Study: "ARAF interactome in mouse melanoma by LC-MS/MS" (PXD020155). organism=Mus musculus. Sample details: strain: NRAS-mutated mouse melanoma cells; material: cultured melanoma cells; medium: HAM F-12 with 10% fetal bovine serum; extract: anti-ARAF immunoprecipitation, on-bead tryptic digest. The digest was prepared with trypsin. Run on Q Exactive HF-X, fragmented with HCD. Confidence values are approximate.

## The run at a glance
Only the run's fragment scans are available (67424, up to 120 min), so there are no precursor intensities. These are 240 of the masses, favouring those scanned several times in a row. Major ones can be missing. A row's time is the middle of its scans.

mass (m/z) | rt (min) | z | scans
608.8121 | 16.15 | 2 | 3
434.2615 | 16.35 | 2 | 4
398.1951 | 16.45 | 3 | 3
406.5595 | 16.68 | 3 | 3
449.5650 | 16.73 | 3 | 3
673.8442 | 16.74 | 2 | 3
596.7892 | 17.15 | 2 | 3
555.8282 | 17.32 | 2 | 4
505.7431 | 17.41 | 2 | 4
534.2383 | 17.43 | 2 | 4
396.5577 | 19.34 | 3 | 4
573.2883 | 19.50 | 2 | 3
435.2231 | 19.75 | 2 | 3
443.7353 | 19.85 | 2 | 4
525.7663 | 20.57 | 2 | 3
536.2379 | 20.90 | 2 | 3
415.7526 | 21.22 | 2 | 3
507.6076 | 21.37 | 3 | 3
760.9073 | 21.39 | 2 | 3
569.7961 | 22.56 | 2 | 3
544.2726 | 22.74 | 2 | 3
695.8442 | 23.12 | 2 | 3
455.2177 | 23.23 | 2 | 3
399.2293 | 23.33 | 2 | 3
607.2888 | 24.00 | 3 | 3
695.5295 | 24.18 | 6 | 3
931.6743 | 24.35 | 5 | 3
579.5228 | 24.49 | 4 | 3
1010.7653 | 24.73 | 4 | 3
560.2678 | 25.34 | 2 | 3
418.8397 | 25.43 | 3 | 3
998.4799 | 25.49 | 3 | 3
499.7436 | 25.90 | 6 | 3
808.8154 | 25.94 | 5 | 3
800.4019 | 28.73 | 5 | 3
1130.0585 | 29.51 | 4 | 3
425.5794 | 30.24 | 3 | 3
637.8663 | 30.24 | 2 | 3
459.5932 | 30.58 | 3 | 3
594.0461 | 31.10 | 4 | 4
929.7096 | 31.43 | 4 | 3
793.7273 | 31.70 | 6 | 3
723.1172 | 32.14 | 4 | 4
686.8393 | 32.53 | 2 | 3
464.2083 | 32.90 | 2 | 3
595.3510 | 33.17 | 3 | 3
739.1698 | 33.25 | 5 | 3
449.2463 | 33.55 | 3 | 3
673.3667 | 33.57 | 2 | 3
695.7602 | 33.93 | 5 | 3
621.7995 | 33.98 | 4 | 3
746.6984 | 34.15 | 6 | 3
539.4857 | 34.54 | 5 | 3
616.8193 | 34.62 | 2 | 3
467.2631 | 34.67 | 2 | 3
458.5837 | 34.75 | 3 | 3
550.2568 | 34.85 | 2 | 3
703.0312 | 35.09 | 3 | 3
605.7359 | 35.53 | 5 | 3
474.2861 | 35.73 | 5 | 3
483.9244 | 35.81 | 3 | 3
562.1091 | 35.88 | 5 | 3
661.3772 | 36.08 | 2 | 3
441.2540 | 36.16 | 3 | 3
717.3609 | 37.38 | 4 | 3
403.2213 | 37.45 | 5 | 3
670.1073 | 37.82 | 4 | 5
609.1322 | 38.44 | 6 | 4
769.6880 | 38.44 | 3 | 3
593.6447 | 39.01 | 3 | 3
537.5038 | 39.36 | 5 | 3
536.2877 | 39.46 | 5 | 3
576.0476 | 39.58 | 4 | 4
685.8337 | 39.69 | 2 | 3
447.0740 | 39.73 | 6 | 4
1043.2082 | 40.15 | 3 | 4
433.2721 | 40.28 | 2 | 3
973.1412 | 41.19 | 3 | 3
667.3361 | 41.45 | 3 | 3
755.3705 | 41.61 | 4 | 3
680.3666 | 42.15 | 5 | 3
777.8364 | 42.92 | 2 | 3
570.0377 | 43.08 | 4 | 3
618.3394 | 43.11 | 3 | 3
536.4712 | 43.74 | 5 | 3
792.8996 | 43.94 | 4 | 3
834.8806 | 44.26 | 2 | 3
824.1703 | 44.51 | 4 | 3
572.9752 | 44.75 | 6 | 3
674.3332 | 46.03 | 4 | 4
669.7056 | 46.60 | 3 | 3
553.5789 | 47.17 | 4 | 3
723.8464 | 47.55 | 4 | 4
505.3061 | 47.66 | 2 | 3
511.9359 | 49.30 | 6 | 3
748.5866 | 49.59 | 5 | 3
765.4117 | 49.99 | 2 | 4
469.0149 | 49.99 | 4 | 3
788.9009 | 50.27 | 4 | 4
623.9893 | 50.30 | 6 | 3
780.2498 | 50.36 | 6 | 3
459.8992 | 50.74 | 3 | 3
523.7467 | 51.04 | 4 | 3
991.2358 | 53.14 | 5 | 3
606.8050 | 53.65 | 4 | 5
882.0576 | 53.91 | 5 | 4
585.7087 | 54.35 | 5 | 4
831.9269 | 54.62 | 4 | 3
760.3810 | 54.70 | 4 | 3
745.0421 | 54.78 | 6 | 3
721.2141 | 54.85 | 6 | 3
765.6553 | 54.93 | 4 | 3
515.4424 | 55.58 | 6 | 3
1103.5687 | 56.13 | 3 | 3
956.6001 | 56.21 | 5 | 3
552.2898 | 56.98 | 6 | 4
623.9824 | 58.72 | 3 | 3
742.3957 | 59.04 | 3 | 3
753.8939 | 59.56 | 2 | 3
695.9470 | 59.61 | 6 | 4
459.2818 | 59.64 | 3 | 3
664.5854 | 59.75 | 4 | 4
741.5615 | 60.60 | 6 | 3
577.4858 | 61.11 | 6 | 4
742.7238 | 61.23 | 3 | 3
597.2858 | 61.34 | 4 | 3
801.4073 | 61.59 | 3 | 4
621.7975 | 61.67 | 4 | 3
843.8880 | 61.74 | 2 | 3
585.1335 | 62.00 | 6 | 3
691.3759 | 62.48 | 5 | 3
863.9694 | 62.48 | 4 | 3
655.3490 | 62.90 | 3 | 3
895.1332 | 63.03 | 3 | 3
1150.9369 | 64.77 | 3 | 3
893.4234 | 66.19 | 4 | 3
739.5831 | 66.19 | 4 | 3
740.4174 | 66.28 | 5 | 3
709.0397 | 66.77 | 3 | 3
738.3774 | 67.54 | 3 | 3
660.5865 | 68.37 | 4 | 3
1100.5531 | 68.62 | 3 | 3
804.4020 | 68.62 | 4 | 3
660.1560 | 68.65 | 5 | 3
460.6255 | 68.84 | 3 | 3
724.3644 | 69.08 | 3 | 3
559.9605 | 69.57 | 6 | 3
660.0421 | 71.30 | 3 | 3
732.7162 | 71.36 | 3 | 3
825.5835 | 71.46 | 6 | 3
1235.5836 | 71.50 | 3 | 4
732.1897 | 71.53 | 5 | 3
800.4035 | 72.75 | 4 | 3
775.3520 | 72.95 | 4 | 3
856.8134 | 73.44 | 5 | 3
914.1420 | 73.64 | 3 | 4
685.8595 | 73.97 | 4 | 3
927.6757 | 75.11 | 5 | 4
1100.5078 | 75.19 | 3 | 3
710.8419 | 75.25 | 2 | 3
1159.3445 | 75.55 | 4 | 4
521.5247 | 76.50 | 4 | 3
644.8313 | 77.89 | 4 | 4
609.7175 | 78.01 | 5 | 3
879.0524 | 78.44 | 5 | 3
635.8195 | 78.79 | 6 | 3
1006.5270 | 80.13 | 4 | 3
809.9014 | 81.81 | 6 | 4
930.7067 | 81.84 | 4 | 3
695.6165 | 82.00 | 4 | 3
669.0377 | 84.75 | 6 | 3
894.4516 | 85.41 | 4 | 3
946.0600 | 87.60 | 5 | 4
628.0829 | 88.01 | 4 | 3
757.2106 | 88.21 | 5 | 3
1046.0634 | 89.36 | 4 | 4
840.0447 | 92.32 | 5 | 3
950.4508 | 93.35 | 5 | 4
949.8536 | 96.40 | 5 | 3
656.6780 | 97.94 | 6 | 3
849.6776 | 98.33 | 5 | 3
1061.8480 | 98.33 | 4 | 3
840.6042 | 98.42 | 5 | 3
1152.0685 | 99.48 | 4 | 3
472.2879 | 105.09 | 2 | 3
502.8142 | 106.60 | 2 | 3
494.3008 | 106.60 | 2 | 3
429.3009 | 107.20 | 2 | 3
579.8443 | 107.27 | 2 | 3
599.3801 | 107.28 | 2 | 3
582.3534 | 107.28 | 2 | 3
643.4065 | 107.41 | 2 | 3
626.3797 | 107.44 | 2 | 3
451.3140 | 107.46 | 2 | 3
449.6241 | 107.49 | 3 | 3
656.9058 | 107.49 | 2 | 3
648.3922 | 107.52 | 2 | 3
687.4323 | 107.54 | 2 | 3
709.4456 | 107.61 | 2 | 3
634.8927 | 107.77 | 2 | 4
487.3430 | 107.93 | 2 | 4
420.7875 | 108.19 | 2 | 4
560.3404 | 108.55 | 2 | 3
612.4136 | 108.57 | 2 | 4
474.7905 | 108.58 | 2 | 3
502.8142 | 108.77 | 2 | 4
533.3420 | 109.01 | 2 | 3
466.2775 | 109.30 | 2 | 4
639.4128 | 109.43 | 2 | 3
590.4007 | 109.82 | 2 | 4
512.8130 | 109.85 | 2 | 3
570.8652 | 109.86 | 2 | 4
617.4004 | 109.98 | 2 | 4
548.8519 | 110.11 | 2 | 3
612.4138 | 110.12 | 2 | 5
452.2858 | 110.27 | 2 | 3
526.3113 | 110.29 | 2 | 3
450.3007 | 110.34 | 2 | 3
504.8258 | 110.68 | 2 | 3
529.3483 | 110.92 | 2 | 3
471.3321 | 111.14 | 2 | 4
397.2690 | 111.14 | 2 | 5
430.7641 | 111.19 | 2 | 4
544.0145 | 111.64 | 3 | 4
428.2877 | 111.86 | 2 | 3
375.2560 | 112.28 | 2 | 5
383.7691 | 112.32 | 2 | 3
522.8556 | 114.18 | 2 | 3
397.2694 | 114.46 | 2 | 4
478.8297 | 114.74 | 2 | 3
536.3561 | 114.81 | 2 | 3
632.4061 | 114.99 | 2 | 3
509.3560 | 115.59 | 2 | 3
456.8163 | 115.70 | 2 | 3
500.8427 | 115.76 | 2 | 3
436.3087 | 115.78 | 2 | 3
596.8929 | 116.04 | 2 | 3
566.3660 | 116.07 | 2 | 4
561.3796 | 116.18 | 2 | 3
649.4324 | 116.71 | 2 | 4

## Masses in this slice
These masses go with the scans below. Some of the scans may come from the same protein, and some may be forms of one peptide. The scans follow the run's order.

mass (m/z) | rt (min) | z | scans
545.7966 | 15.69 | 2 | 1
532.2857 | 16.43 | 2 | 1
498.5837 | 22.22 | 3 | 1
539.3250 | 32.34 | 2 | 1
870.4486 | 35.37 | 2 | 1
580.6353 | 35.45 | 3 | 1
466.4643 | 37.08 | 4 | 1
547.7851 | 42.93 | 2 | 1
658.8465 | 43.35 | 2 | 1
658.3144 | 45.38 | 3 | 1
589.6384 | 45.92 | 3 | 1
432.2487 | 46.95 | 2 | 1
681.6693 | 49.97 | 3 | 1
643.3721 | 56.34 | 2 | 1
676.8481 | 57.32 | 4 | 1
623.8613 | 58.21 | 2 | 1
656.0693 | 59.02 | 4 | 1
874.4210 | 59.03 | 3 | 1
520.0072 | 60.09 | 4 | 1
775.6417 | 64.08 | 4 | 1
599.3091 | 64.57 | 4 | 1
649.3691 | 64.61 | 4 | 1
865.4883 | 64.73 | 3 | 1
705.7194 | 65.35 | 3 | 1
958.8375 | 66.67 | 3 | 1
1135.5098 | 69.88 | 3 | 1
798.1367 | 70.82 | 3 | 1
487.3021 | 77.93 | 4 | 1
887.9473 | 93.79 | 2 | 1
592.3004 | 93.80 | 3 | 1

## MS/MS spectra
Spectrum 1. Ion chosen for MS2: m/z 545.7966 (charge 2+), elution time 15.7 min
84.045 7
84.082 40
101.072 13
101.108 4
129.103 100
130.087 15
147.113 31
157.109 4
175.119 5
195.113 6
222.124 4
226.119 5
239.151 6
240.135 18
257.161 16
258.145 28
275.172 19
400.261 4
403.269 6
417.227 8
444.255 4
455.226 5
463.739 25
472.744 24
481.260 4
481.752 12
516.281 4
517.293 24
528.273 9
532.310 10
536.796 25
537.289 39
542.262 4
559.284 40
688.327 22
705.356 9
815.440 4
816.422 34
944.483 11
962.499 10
Ions assigned: imm E-H2O (84.045), imm K-NH3 (84.082), imm Q (101.072), imm K (101.108), y1-H2O (129.103), y1-NH3 (130.087), y1 (147.113), y2-H2O (257.161), y2-NH3 (258.145), y2 (275.172), y3 (403.269), b4 (444.255), b8-H2O^2+ (463.739), b8^2+ (472.744), y4 (532.310), parent-H2O^2+ (536.796), parent-NH3^2+ (537.289), b5-NH3 (542.262), b5 (559.284), b6 (688.327), b7 (816.422), b8 (944.483)
Best hit: RSSLDEKQK, 99%

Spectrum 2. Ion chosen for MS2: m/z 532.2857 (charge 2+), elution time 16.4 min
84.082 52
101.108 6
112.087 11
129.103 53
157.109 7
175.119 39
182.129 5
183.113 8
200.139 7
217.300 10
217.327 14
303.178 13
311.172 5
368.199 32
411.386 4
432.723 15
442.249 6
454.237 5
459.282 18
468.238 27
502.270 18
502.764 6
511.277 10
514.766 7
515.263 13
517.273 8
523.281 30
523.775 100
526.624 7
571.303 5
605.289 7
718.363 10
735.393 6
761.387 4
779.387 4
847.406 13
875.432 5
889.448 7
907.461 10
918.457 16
Ions assigned: imm K-NH3 (84.082), a1 (101.108), imm R-NH3 (112.087), y1-H2O (157.109), y1 (175.119), b2-H2O (182.129), b2-NH3 (183.113), b2 (200.139), y2 (303.178), b3-H2O (311.172), y5^2+ (368.199), y6^2+ (432.723), y3-NH3 (442.249), y3 (459.282), y7^2+ (468.238), parent-H2O^2+ (523.281), parent-NH3^2+ (523.775), y4-NH3 (571.303), b5 (605.289), y5-NH3 (718.363), y5 (735.393), b6 (761.387), y6-NH3 (847.406), b7 (889.448), y7-NH3 (918.457)
Best hit: KAEFERQR, 99%

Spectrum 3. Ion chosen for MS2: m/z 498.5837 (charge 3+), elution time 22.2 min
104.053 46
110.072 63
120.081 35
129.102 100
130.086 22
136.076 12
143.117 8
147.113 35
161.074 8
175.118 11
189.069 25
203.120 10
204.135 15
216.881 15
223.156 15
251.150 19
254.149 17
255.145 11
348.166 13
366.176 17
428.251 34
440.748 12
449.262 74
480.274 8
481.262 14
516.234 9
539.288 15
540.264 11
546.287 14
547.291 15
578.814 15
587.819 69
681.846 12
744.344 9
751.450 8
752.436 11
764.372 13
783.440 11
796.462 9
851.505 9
Ions assigned: imm M (104.053), imm H (110.072), y1-H2O (129.102), y1-NH3 (130.086), y1 (147.113), a2 (161.074), b2 (189.069), y2 (204.135), internal HVE-H2O (348.166), internal HVE (366.176), internal PSGHH (516.234), y10^2+ (539.288), y11-H2O^2+ (578.814), y11^2+ (587.819), y13^2+ (681.846), y7 (796.462)
Best hit: MGMPSGHHVEVKGK, 99%

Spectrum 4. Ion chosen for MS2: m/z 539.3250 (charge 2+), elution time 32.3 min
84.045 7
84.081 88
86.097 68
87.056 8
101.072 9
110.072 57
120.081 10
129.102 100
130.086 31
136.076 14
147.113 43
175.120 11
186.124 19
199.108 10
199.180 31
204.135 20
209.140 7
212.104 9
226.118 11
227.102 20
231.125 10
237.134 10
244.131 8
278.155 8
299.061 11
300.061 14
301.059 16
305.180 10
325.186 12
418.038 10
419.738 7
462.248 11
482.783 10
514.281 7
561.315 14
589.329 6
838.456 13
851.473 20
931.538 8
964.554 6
Ions assigned: imm K-NH3 (84.081), imm L/I (86.097), y1-H2O (129.102), y1-NH3 (130.086), imm Y (136.076), y1 (147.113), y2-H2O (186.124), a2 (199.180), y2 (204.135), y3 (305.180), y9^2+ (482.783), y8 (851.473), b9 (931.538), y9 (964.554)
Best hit: IIGRYGLTGK, 99%

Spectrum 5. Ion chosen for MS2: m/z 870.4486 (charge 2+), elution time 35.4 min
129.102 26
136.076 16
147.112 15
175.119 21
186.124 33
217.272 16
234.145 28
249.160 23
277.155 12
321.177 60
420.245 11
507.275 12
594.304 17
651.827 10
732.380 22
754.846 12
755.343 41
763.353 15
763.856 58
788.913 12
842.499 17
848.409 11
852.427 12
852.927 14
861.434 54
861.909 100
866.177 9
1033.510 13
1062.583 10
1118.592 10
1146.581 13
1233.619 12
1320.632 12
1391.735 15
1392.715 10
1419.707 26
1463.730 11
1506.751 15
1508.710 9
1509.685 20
Ions assigned: y1-H2O (129.102), imm Y (136.076), y1 (147.112), y2 (234.145), a2 (249.160), b2 (277.155), y3 (321.177), y4 (420.245), y5 (507.275), y6 (594.304), b12-H2O^2+ (651.827), y14^2+ (732.380), y15^2+ (788.913), parent-H2O^2+ (861.434), b9 (1033.510), y10 (1062.583), a10 (1118.592), b10 (1146.581), b11 (1233.619), b12 (1320.632), b13 (1419.707), y14 (1463.730), b14 (1506.751)
Best hit: YLGTQDRAQLSSVSSK, 99%

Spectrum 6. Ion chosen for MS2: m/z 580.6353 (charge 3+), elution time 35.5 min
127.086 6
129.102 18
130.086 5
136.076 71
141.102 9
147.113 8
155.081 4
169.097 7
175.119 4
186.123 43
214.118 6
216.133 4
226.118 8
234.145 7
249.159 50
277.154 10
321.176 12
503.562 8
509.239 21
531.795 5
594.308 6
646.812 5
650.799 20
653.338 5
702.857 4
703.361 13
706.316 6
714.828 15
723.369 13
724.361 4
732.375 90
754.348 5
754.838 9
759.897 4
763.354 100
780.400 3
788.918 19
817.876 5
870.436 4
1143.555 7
Same neutral mass as scan 5, in a different charge state and at about the same time. The peaks in common include scan 5's b2, y1, y2, y3, y6, y14^2+ and y15^2+.
Ions assigned: y1-H2O (129.102), y1-NH3 (130.086), imm Y (136.076), y1 (147.113), y2-H2O (216.133), y2 (234.145), a2 (249.159), b2 (277.154), y3 (321.176), y10^2+ (531.795), y6 (594.308), y12^2+ (653.338), y14-H2O^2+ (723.369), y14^2+ (732.375), y15-NH3^2+ (780.400), y15^2+ (788.918)
Best hit: YLGTQDRAQLSSVSSK, 99%

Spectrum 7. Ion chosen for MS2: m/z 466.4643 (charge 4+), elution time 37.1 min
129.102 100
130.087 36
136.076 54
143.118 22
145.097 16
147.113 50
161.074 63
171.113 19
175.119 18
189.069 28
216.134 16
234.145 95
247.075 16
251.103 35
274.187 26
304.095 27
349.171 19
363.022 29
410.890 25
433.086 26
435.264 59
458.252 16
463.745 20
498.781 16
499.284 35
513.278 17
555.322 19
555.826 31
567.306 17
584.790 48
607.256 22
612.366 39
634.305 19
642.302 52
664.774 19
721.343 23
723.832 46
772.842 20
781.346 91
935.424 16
Ions assigned: y1-H2O (129.102), y1-NH3 (130.087), imm Y (136.076), a2 (143.118), y1 (147.113), internal GM-CO (161.074), b2 (171.113), internal GM (189.069), y2-H2O (216.134), y2 (234.145), internal MD (247.075), internal GMD (304.095), y3 (349.171), y11^2+ (584.790), y6 (634.305), y12^2+ (642.302), y7 (721.343), y13^2+ (723.832), y14^2+ (781.346)
Best hit: LGMDYDGRPHSGLDDSK, 99%

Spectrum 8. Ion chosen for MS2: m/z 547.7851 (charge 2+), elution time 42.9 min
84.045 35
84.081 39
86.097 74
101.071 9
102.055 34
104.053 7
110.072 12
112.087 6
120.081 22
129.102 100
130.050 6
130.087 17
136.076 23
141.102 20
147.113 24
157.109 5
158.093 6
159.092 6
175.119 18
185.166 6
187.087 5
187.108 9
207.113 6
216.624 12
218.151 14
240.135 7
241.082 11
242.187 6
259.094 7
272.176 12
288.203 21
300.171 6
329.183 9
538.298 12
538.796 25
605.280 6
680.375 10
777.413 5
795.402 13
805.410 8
Ions assigned: imm E-H2O (84.045), imm K-NH3 (84.081), imm L/I (86.097), imm E (102.055), imm R-NH3 (112.087), imm F (120.081), y1-H2O (129.102), y1-NH3 (130.087), y1 (147.113), imm W (159.092), a2 (272.176), b2 (300.171), y5 (680.375), y6 (795.402)
Best hit: LWDTFERK, 55%

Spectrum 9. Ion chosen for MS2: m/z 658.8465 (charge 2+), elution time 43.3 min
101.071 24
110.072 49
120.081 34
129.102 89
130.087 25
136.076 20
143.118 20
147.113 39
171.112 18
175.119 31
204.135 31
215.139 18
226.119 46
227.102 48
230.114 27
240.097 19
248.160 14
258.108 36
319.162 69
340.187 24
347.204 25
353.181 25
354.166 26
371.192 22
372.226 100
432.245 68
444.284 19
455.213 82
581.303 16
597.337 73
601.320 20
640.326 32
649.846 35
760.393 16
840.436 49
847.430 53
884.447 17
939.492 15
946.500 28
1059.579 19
Ions assigned: a1 (101.071), y1-H2O (129.102), y1-NH3 (130.087), imm Y (136.076), y1 (147.113), internal PQ (226.119), a2 (230.114), b2-H2O (240.097), b2 (258.108), b3-H2O (353.181), b3-NH3 (354.166), b3 (371.192), y3 (372.226), y5 (597.337), parent-H2O^2+ (649.846), y6 (760.393), y7 (847.430), y8 (946.500), y9 (1059.579)
Best hit: QELVSYPQPQK, 99%

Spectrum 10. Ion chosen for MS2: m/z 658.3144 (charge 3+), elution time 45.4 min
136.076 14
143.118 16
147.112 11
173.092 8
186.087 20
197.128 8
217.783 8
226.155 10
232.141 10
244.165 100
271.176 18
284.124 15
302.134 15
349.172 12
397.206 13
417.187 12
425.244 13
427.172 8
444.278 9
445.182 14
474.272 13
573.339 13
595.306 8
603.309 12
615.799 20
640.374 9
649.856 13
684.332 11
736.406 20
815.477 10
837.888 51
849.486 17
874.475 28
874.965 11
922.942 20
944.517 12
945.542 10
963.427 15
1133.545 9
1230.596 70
Ions assigned: imm Y (136.076), b3 (186.087), y2 (232.141), internal GYSH (445.182), y4 (474.272), y5 (603.309), y12^2+ (615.799), y13^2+ (684.332), y16^2+ (837.888), y18^2+ (922.942), y9 (963.427), y11 (1133.545), y12 (1230.596)
Best hit: GAGLGYSHPGLGSSEEIEGR, 99%

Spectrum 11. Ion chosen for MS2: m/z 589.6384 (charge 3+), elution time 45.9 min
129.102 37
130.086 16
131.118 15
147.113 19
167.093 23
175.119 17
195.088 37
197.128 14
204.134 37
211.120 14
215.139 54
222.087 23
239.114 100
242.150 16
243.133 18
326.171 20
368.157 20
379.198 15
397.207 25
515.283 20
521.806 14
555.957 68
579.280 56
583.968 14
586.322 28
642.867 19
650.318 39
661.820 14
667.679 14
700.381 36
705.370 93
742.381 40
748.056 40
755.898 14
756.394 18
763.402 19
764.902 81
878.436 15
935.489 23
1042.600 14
Ions assigned: y1-H2O (129.102), y1-NH3 (130.086), y1 (147.113), y2 (204.134), a2 (211.120), b2 (239.114), b3 (368.157), y9^2+ (521.806), y14^3+ (555.957), parent-NH3^3+ (583.968), y10^2+ (586.322), y11^2+ (642.867), b11^2+ (661.820), y12^2+ (700.381), y13-H2O^2+ (755.898), y13-NH3^2+ (756.394), y13^2+ (764.902), y9 (1042.600)
Best hit: THEDIEAQIREIQGK, 99%

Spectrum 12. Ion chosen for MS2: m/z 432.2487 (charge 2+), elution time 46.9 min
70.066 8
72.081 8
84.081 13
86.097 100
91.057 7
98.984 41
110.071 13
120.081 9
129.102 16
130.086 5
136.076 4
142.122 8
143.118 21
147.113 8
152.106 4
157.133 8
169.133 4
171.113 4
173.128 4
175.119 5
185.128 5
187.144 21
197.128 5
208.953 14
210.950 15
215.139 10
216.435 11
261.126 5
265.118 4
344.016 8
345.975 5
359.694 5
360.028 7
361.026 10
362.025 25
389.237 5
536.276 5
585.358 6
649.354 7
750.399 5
Ions assigned: imm K-NH3 (84.081), imm L/I (86.097), y1-H2O (129.102), y1-NH3 (130.086), y1 (147.113), a2 (187.144), b2-H2O (197.128), b2 (215.139), y3 (389.237), y4 (536.276), y5-CH4SO (585.358), y5 (649.354), y6 (750.399)
Best hit: LTIM(ox)LEK, 99%

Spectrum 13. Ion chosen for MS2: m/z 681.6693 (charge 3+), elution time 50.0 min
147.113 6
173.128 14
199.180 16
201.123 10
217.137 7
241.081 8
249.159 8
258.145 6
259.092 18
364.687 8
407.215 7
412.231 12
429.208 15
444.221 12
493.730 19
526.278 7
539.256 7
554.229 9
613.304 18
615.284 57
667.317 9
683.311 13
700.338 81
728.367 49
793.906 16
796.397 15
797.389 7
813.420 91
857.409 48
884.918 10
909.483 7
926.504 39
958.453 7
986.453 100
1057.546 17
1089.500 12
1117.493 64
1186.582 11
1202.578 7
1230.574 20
Ions assigned: y1 (147.113), internal LS-CO (173.128), internal LS (201.123), internal EE-H2O (241.081), y2-NH3 (258.145), internal EE (259.092), b7^2+ (364.687), y7^2+ (407.215), y3 (412.231), b8^2+ (429.208), b4 (444.221), b9^2+ (493.730), y4 (526.278), y5 (613.304), b6 (615.284), y6-NH3 (683.311), y6 (700.338), b7 (728.367), y7-NH3 (796.397), y7 (813.420), b8 (857.409), b16^2+ (884.918), y8-NH3 (909.483), y8 (926.504), a9 (958.453), b9 (986.453), y9 (1057.546), a10 (1089.500), b10 (1117.493), y10 (1186.582), a11 (1202.578), b11 (1230.574)
Best hit: RATDNGLEEMILSSNHQK, 99%

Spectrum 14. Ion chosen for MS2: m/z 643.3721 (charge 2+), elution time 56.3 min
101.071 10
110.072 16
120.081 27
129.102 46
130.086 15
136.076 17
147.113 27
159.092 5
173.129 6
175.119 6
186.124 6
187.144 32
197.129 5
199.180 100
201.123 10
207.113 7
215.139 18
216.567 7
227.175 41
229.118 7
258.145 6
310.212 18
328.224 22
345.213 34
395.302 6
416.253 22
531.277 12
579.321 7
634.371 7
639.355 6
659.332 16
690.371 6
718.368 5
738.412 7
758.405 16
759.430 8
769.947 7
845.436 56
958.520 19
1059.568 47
Ions assigned: imm Q (101.071), y1-H2O (129.102), y1-NH3 (130.086), y1 (147.113), internal LS-CO (173.129), internal IT-CO (187.144), internal IT-H2O (197.129), a2 (199.180), internal LS (201.123), internal IT (215.139), b2 (227.175), b3-H2O (310.212), b3 (328.224), y3 (345.213), y4 (416.253), y5 (531.277), parent-H2O^2+ (634.371), y6 (659.332), y7 (758.405), y8 (845.436), y9 (958.520), y10 (1059.568)
Best hit: LITLSVQDAPTK, 99%

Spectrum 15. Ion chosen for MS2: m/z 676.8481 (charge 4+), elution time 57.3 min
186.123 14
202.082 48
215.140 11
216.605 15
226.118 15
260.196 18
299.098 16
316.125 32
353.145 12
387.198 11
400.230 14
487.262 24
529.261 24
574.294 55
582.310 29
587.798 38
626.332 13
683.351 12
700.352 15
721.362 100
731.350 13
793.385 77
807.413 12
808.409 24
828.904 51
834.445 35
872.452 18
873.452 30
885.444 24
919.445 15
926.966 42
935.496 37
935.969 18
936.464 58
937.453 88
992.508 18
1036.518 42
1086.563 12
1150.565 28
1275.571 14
Ions assigned: internal LT (215.140), internal QP (226.118), y3 (400.230), y4 (487.262), b14^3+ (529.261), y5 (574.294), b5 (582.310), b10^2+ (587.798), b12^2+ (700.352), y6 (721.362), b14^2+ (793.385), b15^2+ (828.904), y7 (834.445), b16^2+ (885.444), b17-H2O^2+ (926.966), y8 (935.496), b17^2+ (935.969), b18^2+ (992.508)
Best hit: RRGPDHQPVMPQADALTLFSSPQR, 90%

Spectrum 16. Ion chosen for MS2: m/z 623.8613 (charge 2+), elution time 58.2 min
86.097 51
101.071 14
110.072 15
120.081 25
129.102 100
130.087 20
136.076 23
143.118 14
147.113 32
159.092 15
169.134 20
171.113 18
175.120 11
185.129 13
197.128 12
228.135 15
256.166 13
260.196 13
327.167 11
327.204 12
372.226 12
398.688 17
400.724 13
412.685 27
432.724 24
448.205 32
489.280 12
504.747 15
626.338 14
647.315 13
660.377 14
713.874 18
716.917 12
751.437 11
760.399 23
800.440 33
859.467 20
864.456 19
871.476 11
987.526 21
Ions assigned: imm L/I (86.097), imm Q (101.071), imm F (120.081), y1-H2O (129.102), y1-NH3 (130.087), y1 (147.113), y2 (260.196), b5 (647.315), b6 (760.399), b7 (859.467), b8 (987.526)
Best hit: RDVEFLVQLK, 99%

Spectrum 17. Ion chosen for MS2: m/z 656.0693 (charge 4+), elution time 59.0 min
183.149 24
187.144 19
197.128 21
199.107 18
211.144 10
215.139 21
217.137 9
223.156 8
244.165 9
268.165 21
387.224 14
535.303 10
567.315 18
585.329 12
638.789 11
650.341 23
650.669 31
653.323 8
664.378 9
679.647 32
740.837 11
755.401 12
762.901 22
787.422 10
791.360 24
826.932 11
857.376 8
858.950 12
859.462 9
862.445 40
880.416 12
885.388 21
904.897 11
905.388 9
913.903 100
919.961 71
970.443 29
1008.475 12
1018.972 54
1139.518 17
Ions assigned: internal PL-CO (183.149), a2 (187.144), b2-H2O (197.128), internal TP (199.107), internal PL (211.144), b2 (215.139), b3-H2O (268.165), b4 (387.224), y4 (535.303), b6-H2O (567.315), b6 (585.329), y10^2+ (638.789), y18^3+ (679.647), y12^2+ (740.837), y13^2+ (791.360), y7 (880.416), y15^2+ (885.388), y16-H2O^2+ (904.897), y16-NH3^2+ (905.388), y16^2+ (913.903), y17^2+ (970.443), y8 (1008.475), y18^2+ (1018.972), y9 (1139.518)
Best hit: LTATPTPLGGMTGFHMQTEDRTMK, 99%

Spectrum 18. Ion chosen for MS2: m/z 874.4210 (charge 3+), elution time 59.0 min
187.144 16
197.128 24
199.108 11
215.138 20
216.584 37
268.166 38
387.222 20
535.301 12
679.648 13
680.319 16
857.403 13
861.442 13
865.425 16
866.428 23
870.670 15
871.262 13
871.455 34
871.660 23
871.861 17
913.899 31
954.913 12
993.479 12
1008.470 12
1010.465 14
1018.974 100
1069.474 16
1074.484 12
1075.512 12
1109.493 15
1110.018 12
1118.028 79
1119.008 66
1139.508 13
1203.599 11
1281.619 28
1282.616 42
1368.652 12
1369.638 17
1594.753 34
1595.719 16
The same neutral mass as scan 17, in a different charge state and at about the same time. Shared peaks include that scan's b2, b4, y4, y8, y9, y16^2+ and y18^2+.
Ions assigned: a2 (187.144), b2-H2O (197.128), internal TP (199.108), b2 (215.138), b3-H2O (268.166), b4 (387.222), y4 (535.301), y16^2+ (913.899), y8 (1008.470), y18-NH3^2+ (1010.465), y18^2+ (1018.974), y19^2+ (1069.474), y20-NH3^2+ (1109.493), y20^2+ (1118.028), y9 (1139.508)
Best hit: LTATPTPLGGMTGFHMQTEDRTMK, 90%

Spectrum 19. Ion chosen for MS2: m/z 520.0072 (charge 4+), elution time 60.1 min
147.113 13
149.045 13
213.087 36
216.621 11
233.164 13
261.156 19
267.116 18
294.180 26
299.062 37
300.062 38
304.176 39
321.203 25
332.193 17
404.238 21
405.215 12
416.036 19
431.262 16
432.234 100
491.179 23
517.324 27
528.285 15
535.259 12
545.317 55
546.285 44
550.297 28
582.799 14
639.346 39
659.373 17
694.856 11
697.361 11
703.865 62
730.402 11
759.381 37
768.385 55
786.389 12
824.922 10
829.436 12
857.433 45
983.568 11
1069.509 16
Ions assigned: none
Best hit: unknown

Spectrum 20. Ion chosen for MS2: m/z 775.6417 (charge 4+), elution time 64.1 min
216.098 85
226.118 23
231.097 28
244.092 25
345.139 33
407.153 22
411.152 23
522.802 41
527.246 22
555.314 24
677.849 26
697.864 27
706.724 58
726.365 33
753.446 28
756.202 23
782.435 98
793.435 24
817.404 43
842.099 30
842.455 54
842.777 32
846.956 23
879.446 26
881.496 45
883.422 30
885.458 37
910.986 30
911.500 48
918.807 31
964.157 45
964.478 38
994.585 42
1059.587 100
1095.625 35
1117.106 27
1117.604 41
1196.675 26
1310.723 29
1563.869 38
Ions assigned: b2 (216.098), internal ET (231.097), internal NE (244.092), b3 (345.139), internal YQD (407.153), internal PTVKE (555.314), y19^3+ (706.724), y6 (753.446), y14^2+ (782.435), y22^3+ (842.099), y15^2+ (846.956), y7 (881.496), y24^3+ (918.807), y8 (994.585), y19^2+ (1059.587), y9 (1095.625), y20^2+ (1117.106), y20^2+ isotope (1117.604), y10 (1196.675), y11 (1310.723), y14 (1563.869)
Best hit: TNETEYQDPTVKEPGVNTTLQVRFFGK with an M+1 precursor, 99%

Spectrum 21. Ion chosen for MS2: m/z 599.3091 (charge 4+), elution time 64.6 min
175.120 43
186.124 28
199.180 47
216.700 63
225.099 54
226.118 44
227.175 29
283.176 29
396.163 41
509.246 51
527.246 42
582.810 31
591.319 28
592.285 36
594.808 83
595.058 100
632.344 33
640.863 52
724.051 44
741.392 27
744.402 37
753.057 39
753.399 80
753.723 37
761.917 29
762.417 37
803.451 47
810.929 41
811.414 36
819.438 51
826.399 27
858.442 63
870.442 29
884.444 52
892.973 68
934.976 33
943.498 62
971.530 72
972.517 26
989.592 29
Ions assigned: y1 (175.120), b2 (225.099), b4 (396.163), b5 (509.246), y9-NH3^2+ (582.810), y9^2+ (591.319), b6-H2O (592.285), parent-H2O^4+ (594.808), parent-NH3^4+ (595.058), y10-NH3^2+ (632.344), y10^2+ (640.863), y18^3+ (724.051), y19^3+ (753.057), y12-NH3^2+ (753.399), y12^2+ (761.917), y12^2+ isotope (762.417), y13-NH3^2+ (810.929), y13^2+ (819.438), y14-NH3^2+ (884.444), y14^2+ (892.973), y15-NH3^2+ (934.976), y15^2+ (943.498)
Best hit: HSGNITFDEIVNIARQMRHR, 99%

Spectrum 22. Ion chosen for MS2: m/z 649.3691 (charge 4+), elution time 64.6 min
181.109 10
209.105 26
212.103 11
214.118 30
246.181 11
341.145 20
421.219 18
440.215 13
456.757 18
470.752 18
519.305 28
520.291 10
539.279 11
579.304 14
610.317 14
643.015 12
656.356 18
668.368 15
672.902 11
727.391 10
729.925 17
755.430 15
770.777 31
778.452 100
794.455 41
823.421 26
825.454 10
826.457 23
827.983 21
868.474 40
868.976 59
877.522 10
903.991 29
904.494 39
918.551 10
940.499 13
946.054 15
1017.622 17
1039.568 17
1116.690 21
Ions assigned: internal PN (212.103), b3 (214.118), y2 (246.181), internal PNE (341.145), b9^2+ (421.219), internal VPNE (440.215), b10^2+ (470.752), y13^3+ (519.305), b11^2+ (520.291), internal PNEVV (539.279), y11^2+ (672.902), y12^2+ (729.925), y20^3+ (770.777), y13^2+ (778.452), y21^3+ (794.455), b9-H2O (823.421), y14^2+ (827.983), y15^2+ (877.522), y7 (918.551), b10 (940.499), y16^2+ (946.054), y8 (1017.622), b11 (1039.568), y9 (1116.690)
Best hit: GGVASGFKHVVPNEVVVQRLFQVK, 99%

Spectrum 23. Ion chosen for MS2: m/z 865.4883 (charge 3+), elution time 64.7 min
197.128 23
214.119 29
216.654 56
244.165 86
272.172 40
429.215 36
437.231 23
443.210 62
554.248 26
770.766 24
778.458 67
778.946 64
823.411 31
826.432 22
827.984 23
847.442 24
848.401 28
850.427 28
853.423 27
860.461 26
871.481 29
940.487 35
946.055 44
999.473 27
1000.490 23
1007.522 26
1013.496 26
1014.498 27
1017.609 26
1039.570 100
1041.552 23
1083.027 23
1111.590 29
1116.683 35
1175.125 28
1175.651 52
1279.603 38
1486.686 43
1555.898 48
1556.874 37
The same neutral mass as scan 22, at another charge and at about the same time. The peaks in common include that scan's b3, b10, b11, y8, y9, y13^2+, y14^2+ and y16^2+.
Ions assigned: b3 (214.119), b6 (429.215), y13^2+ (778.458), b9-H2O (823.411), y14^2+ (827.984), b10 (940.487), y16^2+ (946.055), y8 (1017.609), b11 (1039.570), y9 (1116.683), b22^2+ (1175.125), y13 (1555.898)
Best hit: GGVASGFKHVVPNEVVVQRLFQVK, 90%

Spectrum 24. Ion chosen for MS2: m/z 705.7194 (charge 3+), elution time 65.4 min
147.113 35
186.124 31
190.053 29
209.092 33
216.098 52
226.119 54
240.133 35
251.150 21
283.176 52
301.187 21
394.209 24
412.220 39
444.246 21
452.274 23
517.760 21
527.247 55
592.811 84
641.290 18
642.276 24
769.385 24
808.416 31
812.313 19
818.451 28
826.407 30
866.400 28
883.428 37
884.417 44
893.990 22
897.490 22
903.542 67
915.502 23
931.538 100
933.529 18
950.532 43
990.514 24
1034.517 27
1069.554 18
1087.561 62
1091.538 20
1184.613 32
Ions assigned: y1 (147.113), b2 (216.098), a3 (301.187), y11^2+ (592.811), b7 (818.451), y16^2+ (893.990), a8 (903.542), b8 (931.538), y17^2+ (950.532), y9 (990.514), y10-H2O (1069.554), y10 (1087.561), y11 (1184.613)
Best hit: TNLYIRGLPPGTTDQDLIK, 90%

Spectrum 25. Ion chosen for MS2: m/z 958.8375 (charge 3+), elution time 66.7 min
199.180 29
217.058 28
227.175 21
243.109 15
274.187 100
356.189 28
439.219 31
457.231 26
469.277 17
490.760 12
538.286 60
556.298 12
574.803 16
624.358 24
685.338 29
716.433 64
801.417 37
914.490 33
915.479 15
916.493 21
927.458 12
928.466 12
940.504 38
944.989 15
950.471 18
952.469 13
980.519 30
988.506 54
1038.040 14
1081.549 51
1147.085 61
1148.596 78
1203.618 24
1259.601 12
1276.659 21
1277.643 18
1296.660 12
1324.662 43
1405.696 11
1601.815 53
Ions assigned: a2 (199.180), b2 (227.175), internal GGQ (243.109), b5 (469.277), y8^2+ (490.760), y10^2+ (574.803), y5 (624.358), y15^2+ (801.417), y18^2+ (944.989), y8 (980.519), y19^2+ (988.506), y20^2+ (1038.040), y21^2+ (1081.549), y22^2+ (1147.085), y10 (1148.596), y23^2+ (1203.618), y12 (1276.659), b26-H2O^2+ (1277.643), y26^2+ (1324.662), y13 (1405.696), y15 (1601.815)
Best hit: ILGGQLMSVSSSLPVEGAPAPQMPHSRK, 90%

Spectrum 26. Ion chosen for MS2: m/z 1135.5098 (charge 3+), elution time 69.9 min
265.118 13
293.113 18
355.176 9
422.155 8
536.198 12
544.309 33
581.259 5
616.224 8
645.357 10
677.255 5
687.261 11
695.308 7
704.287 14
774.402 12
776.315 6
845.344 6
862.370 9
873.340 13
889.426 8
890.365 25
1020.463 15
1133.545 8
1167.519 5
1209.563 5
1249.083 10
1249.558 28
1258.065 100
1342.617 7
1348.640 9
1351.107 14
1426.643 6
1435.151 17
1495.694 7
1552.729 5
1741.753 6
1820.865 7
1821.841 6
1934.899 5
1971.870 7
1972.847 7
Ions assigned: a2 (265.118), b2 (293.113), internal PAW (355.176), b3 (422.155), b4 (536.198), y5 (544.309), b5-NH3 (616.224), y6 (645.357), b6-NH3 (687.261), b6 (704.287), y7 (774.402), a7 (862.370), b7-NH3 (873.340), y8 (889.426), b7 (890.365), y9 (1020.463), y10 (1133.545), y23^2+ (1209.563), y24-H2O^2+ (1249.083), b23-H2O^2+ (1249.558), y24^2+ (1258.065), y25-NH3^2+ (1342.617), y12 (1348.640), y25^2+ (1351.107), y27-NH3^2+ (1426.643), y27^2+ (1435.151), y13 (1495.694), y14 (1552.729), y17 (1820.865), y18 (1934.899)
Best hit: YEENPAWPGTSTHNGPNGFSQIMDETPNVSK, 99%

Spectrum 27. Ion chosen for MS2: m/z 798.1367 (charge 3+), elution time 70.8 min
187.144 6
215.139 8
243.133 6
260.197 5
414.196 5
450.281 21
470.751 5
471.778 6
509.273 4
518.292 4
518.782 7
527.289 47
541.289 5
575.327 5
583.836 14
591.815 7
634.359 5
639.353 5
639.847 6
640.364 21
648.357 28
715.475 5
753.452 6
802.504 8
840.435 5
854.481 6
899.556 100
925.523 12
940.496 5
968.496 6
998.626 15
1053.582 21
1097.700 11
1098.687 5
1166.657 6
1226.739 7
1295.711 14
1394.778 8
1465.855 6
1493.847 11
Ions assigned: y3^2+ (187.144), b2 (215.139), internal IE (243.133), y2 (260.197), internal PSASA (414.196), y9^2+ (450.281), b9-H2O^2+ (518.292), b9-NH3^2+ (518.782), b9^2+ (527.289), b10-NH3^2+ (575.327), b10^2+ (583.836), b11-H2O^2+ (639.353), b11-NH3^2+ (639.847), b11^2+ (648.357), y7 (715.475), y8 (802.504), b7 (854.481), y9 (899.556), b8 (925.523), y10 (998.626), b9 (1053.582), y11 (1097.700), b10 (1166.657), y12 (1226.739), b11 (1295.711), b12 (1394.778), a13 (1465.855), b13 (1493.847)
Best hit: LTIQNRQAQIEVVPSASALIIK, 99%

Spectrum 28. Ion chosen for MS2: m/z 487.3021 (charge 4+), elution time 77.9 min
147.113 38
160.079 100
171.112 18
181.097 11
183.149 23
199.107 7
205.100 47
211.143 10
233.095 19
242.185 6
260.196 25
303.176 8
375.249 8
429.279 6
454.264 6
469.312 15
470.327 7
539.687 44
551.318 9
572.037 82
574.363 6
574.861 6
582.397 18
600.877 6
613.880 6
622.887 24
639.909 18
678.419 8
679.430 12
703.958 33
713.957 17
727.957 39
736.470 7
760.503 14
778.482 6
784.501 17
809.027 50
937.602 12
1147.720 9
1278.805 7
Ions assigned: y1 (147.113), internal TP-CO (171.112), internal TP-H2O (181.097), internal PI-CO (183.149), internal TP (199.107), a2 (205.100), internal PI (211.143), b2 (233.095), y2-H2O (242.185), y2 (260.196), y15^4+ (429.279), internal PIKD (454.264), y8^2+ (469.312), y14^3+ (539.687), internal PPIKD (551.318), y15^3+ (572.037), y10^2+ (582.397), y11^2+ (639.909), y12^2+ (703.958), y13^2+ (760.503), y14^2+ (809.027), y11 (1278.805)
Best hit: MTPPIKDLLPRLTPILK, 99%

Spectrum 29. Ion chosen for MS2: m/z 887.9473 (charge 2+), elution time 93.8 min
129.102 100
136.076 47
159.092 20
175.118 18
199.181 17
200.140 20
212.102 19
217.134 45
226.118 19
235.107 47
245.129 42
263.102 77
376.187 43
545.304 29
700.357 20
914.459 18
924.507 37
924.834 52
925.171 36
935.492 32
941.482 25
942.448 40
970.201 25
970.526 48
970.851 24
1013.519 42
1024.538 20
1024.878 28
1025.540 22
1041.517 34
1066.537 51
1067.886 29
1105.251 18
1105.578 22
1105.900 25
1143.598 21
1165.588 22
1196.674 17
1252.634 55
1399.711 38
Ions assigned: y1-H2O (129.102), a2 (235.107), b2 (263.102), b3 (376.187), y11^2+ (700.357), y7 (935.492), y8 (1066.537), y9 (1165.588), y10 (1252.634), y11 (1399.711)
Best hit: DFLFSVMFEQVERK, 90%

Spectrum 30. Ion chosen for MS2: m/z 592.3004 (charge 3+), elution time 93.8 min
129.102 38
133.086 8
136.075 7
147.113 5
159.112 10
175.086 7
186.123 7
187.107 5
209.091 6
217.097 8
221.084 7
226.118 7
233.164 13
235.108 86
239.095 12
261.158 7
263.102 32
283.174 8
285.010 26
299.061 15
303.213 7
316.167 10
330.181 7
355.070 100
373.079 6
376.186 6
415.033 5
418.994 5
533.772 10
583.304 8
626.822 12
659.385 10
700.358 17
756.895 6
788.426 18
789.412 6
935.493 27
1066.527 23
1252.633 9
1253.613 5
Same neutral mass as scan 29, at another charge and at about the same time. The peaks in common include that scan's b2, b3, y7, y8, y10 and y11^2+.
Ions assigned: y1-H2O (129.102), y1 (147.113), internal SV-CO (159.112), internal SV (187.107), internal FL-CO (233.164), a2 (235.108), internal FL (261.158), b2 (263.102), y2 (303.213), b3 (376.186), y8^2+ (533.772), y9^2+ (583.304), y10^2+ (626.822), y5 (659.385), y11^2+ (700.358), y12^2+ (756.895), y6 (788.426), y7 (935.493), y8 (1066.527), y10 (1252.633)
Best hit: DFLFSVMFEQVERK, 99%

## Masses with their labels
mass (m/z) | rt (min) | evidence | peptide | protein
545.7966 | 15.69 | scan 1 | RSSLDEKQK | Arglu1
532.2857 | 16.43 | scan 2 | KAEFERQR | Arglu1
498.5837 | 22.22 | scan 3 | MGMPSGHHVEVKGK | Zc3hav1
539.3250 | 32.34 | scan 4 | IIGRYGLTGK | Abcf2
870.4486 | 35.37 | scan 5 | YLGTQDRAQLSSVSSK | Zc3hav1
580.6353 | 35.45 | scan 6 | YLGTQDRAQLSSVSSK | Zc3hav1
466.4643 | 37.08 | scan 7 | LGMDYDGRPHSGLDDSK | Eri1
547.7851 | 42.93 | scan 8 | LWDTFERK (uncertain) | Zc3hav1, if the peptide is right
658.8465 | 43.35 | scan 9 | QELVSYPQPQK | Rbm6
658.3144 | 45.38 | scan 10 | GAGLGYSHPGLGSSEEIEGR | Rbm6
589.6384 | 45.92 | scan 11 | THEDIEAQIREIQGK | Sf3b1
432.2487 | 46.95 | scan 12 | LTIM(ox)LEK | Eri1
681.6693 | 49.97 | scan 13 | RATDNGLEEMILSSNHQK | Zc3hav1
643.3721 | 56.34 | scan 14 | LITLSVQDAPTK | Dgcr8
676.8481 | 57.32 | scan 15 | RRGPDHQPVMPQADALTLFSSPQR | Zc3hav1
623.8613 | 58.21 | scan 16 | RDVEFLVQLK | Pip4k2c
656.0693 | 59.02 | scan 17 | LTATPTPLGGMTGFHMQTEDRTMK | Sf3b1
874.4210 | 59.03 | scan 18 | LTATPTPLGGMTGFHMQTEDRTMK | Sf3b1
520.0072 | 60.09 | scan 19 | unassigned | -
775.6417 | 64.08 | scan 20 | TNETEYQDPTVKEPGVNTTLQVRFFGK with an M+1 precursor | Micu2
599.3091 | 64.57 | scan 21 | HSGNITFDEIVNIARQMRHR | Rpl12
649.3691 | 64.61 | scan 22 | GGVASGFKHVVPNEVVVQRLFQVK | Gsn
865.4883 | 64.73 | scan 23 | GGVASGFKHVVPNEVVVQRLFQVK | Gsn
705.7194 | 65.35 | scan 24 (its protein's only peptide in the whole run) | TNLYIRGLPPGTTDQDLIK | Rbms3 (rests on one peptide)
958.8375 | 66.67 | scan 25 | ILGGQLMSVSSSLPVEGAPAPQMPHSRK | Eri1
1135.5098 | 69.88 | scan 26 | YEENPAWPGTSTHNGPNGFSQIMDETPNVSK | Zc3hav1
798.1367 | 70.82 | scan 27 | LTIQNRQAQIEVVPSASALIIK | Rpl12
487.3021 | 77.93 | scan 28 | MTPPIKDLLPRLTPILK | Sf3b1
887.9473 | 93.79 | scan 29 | DFLFSVMFEQVERK | Micu2
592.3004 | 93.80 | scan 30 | DFLFSVMFEQVERK | Micu2

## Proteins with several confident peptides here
- Scans 1 and 2: 2 peptides of Arginine and glutamate-rich protein 1 (Arglu1, Q3UL36). These scans cover residues 90-98 and 105-112 of its 271 residues.
- Scans 3, 5, 6, 13, 15 and 26: 5 peptides of Zinc finger CCCH-type antiviral protein 1 (Zc3hav1, Q3UPF5). These scans cover residues 296-311, 369-382, 413-430, 458-488 and 785-808 of its 946 residues. Scan 8 may belong here too.
- Scans 7, 12 and 25: 3 peptides of 3'-5' exoribonuclease 1 (Eri1, Q7TMF2). These scans cover residues 273-296 and 318-345 of its 345 residues.
- Scans 9 and 10: 2 peptides of RNA binding motif protein 6 (Rbm6, S4R1W5). These scans cover residues 568-578 and 1062-1081 of its 1118 residues.
- Scans 11, 17, 18 and 28: 3 peptides of Splicing factor 3B subunit 1 (Sf3b1, Q99NB9). These scans cover residues 7-21, 431-454 and 1009-1025 of its 1304 residues.
- Scans 20, 29 and 30: 2 peptides of Calcium uptake protein 2, mitochondrial (Micu2, Q8CD10). These scans cover residues 105-118 and 212-238 of its 432 residues.
- Scans 21 and 27: 2 peptides of Large ribosomal subunit protein uL11 (Rpl12, P35979). These scans cover residues 62-83 and 100-119 of its 165 residues.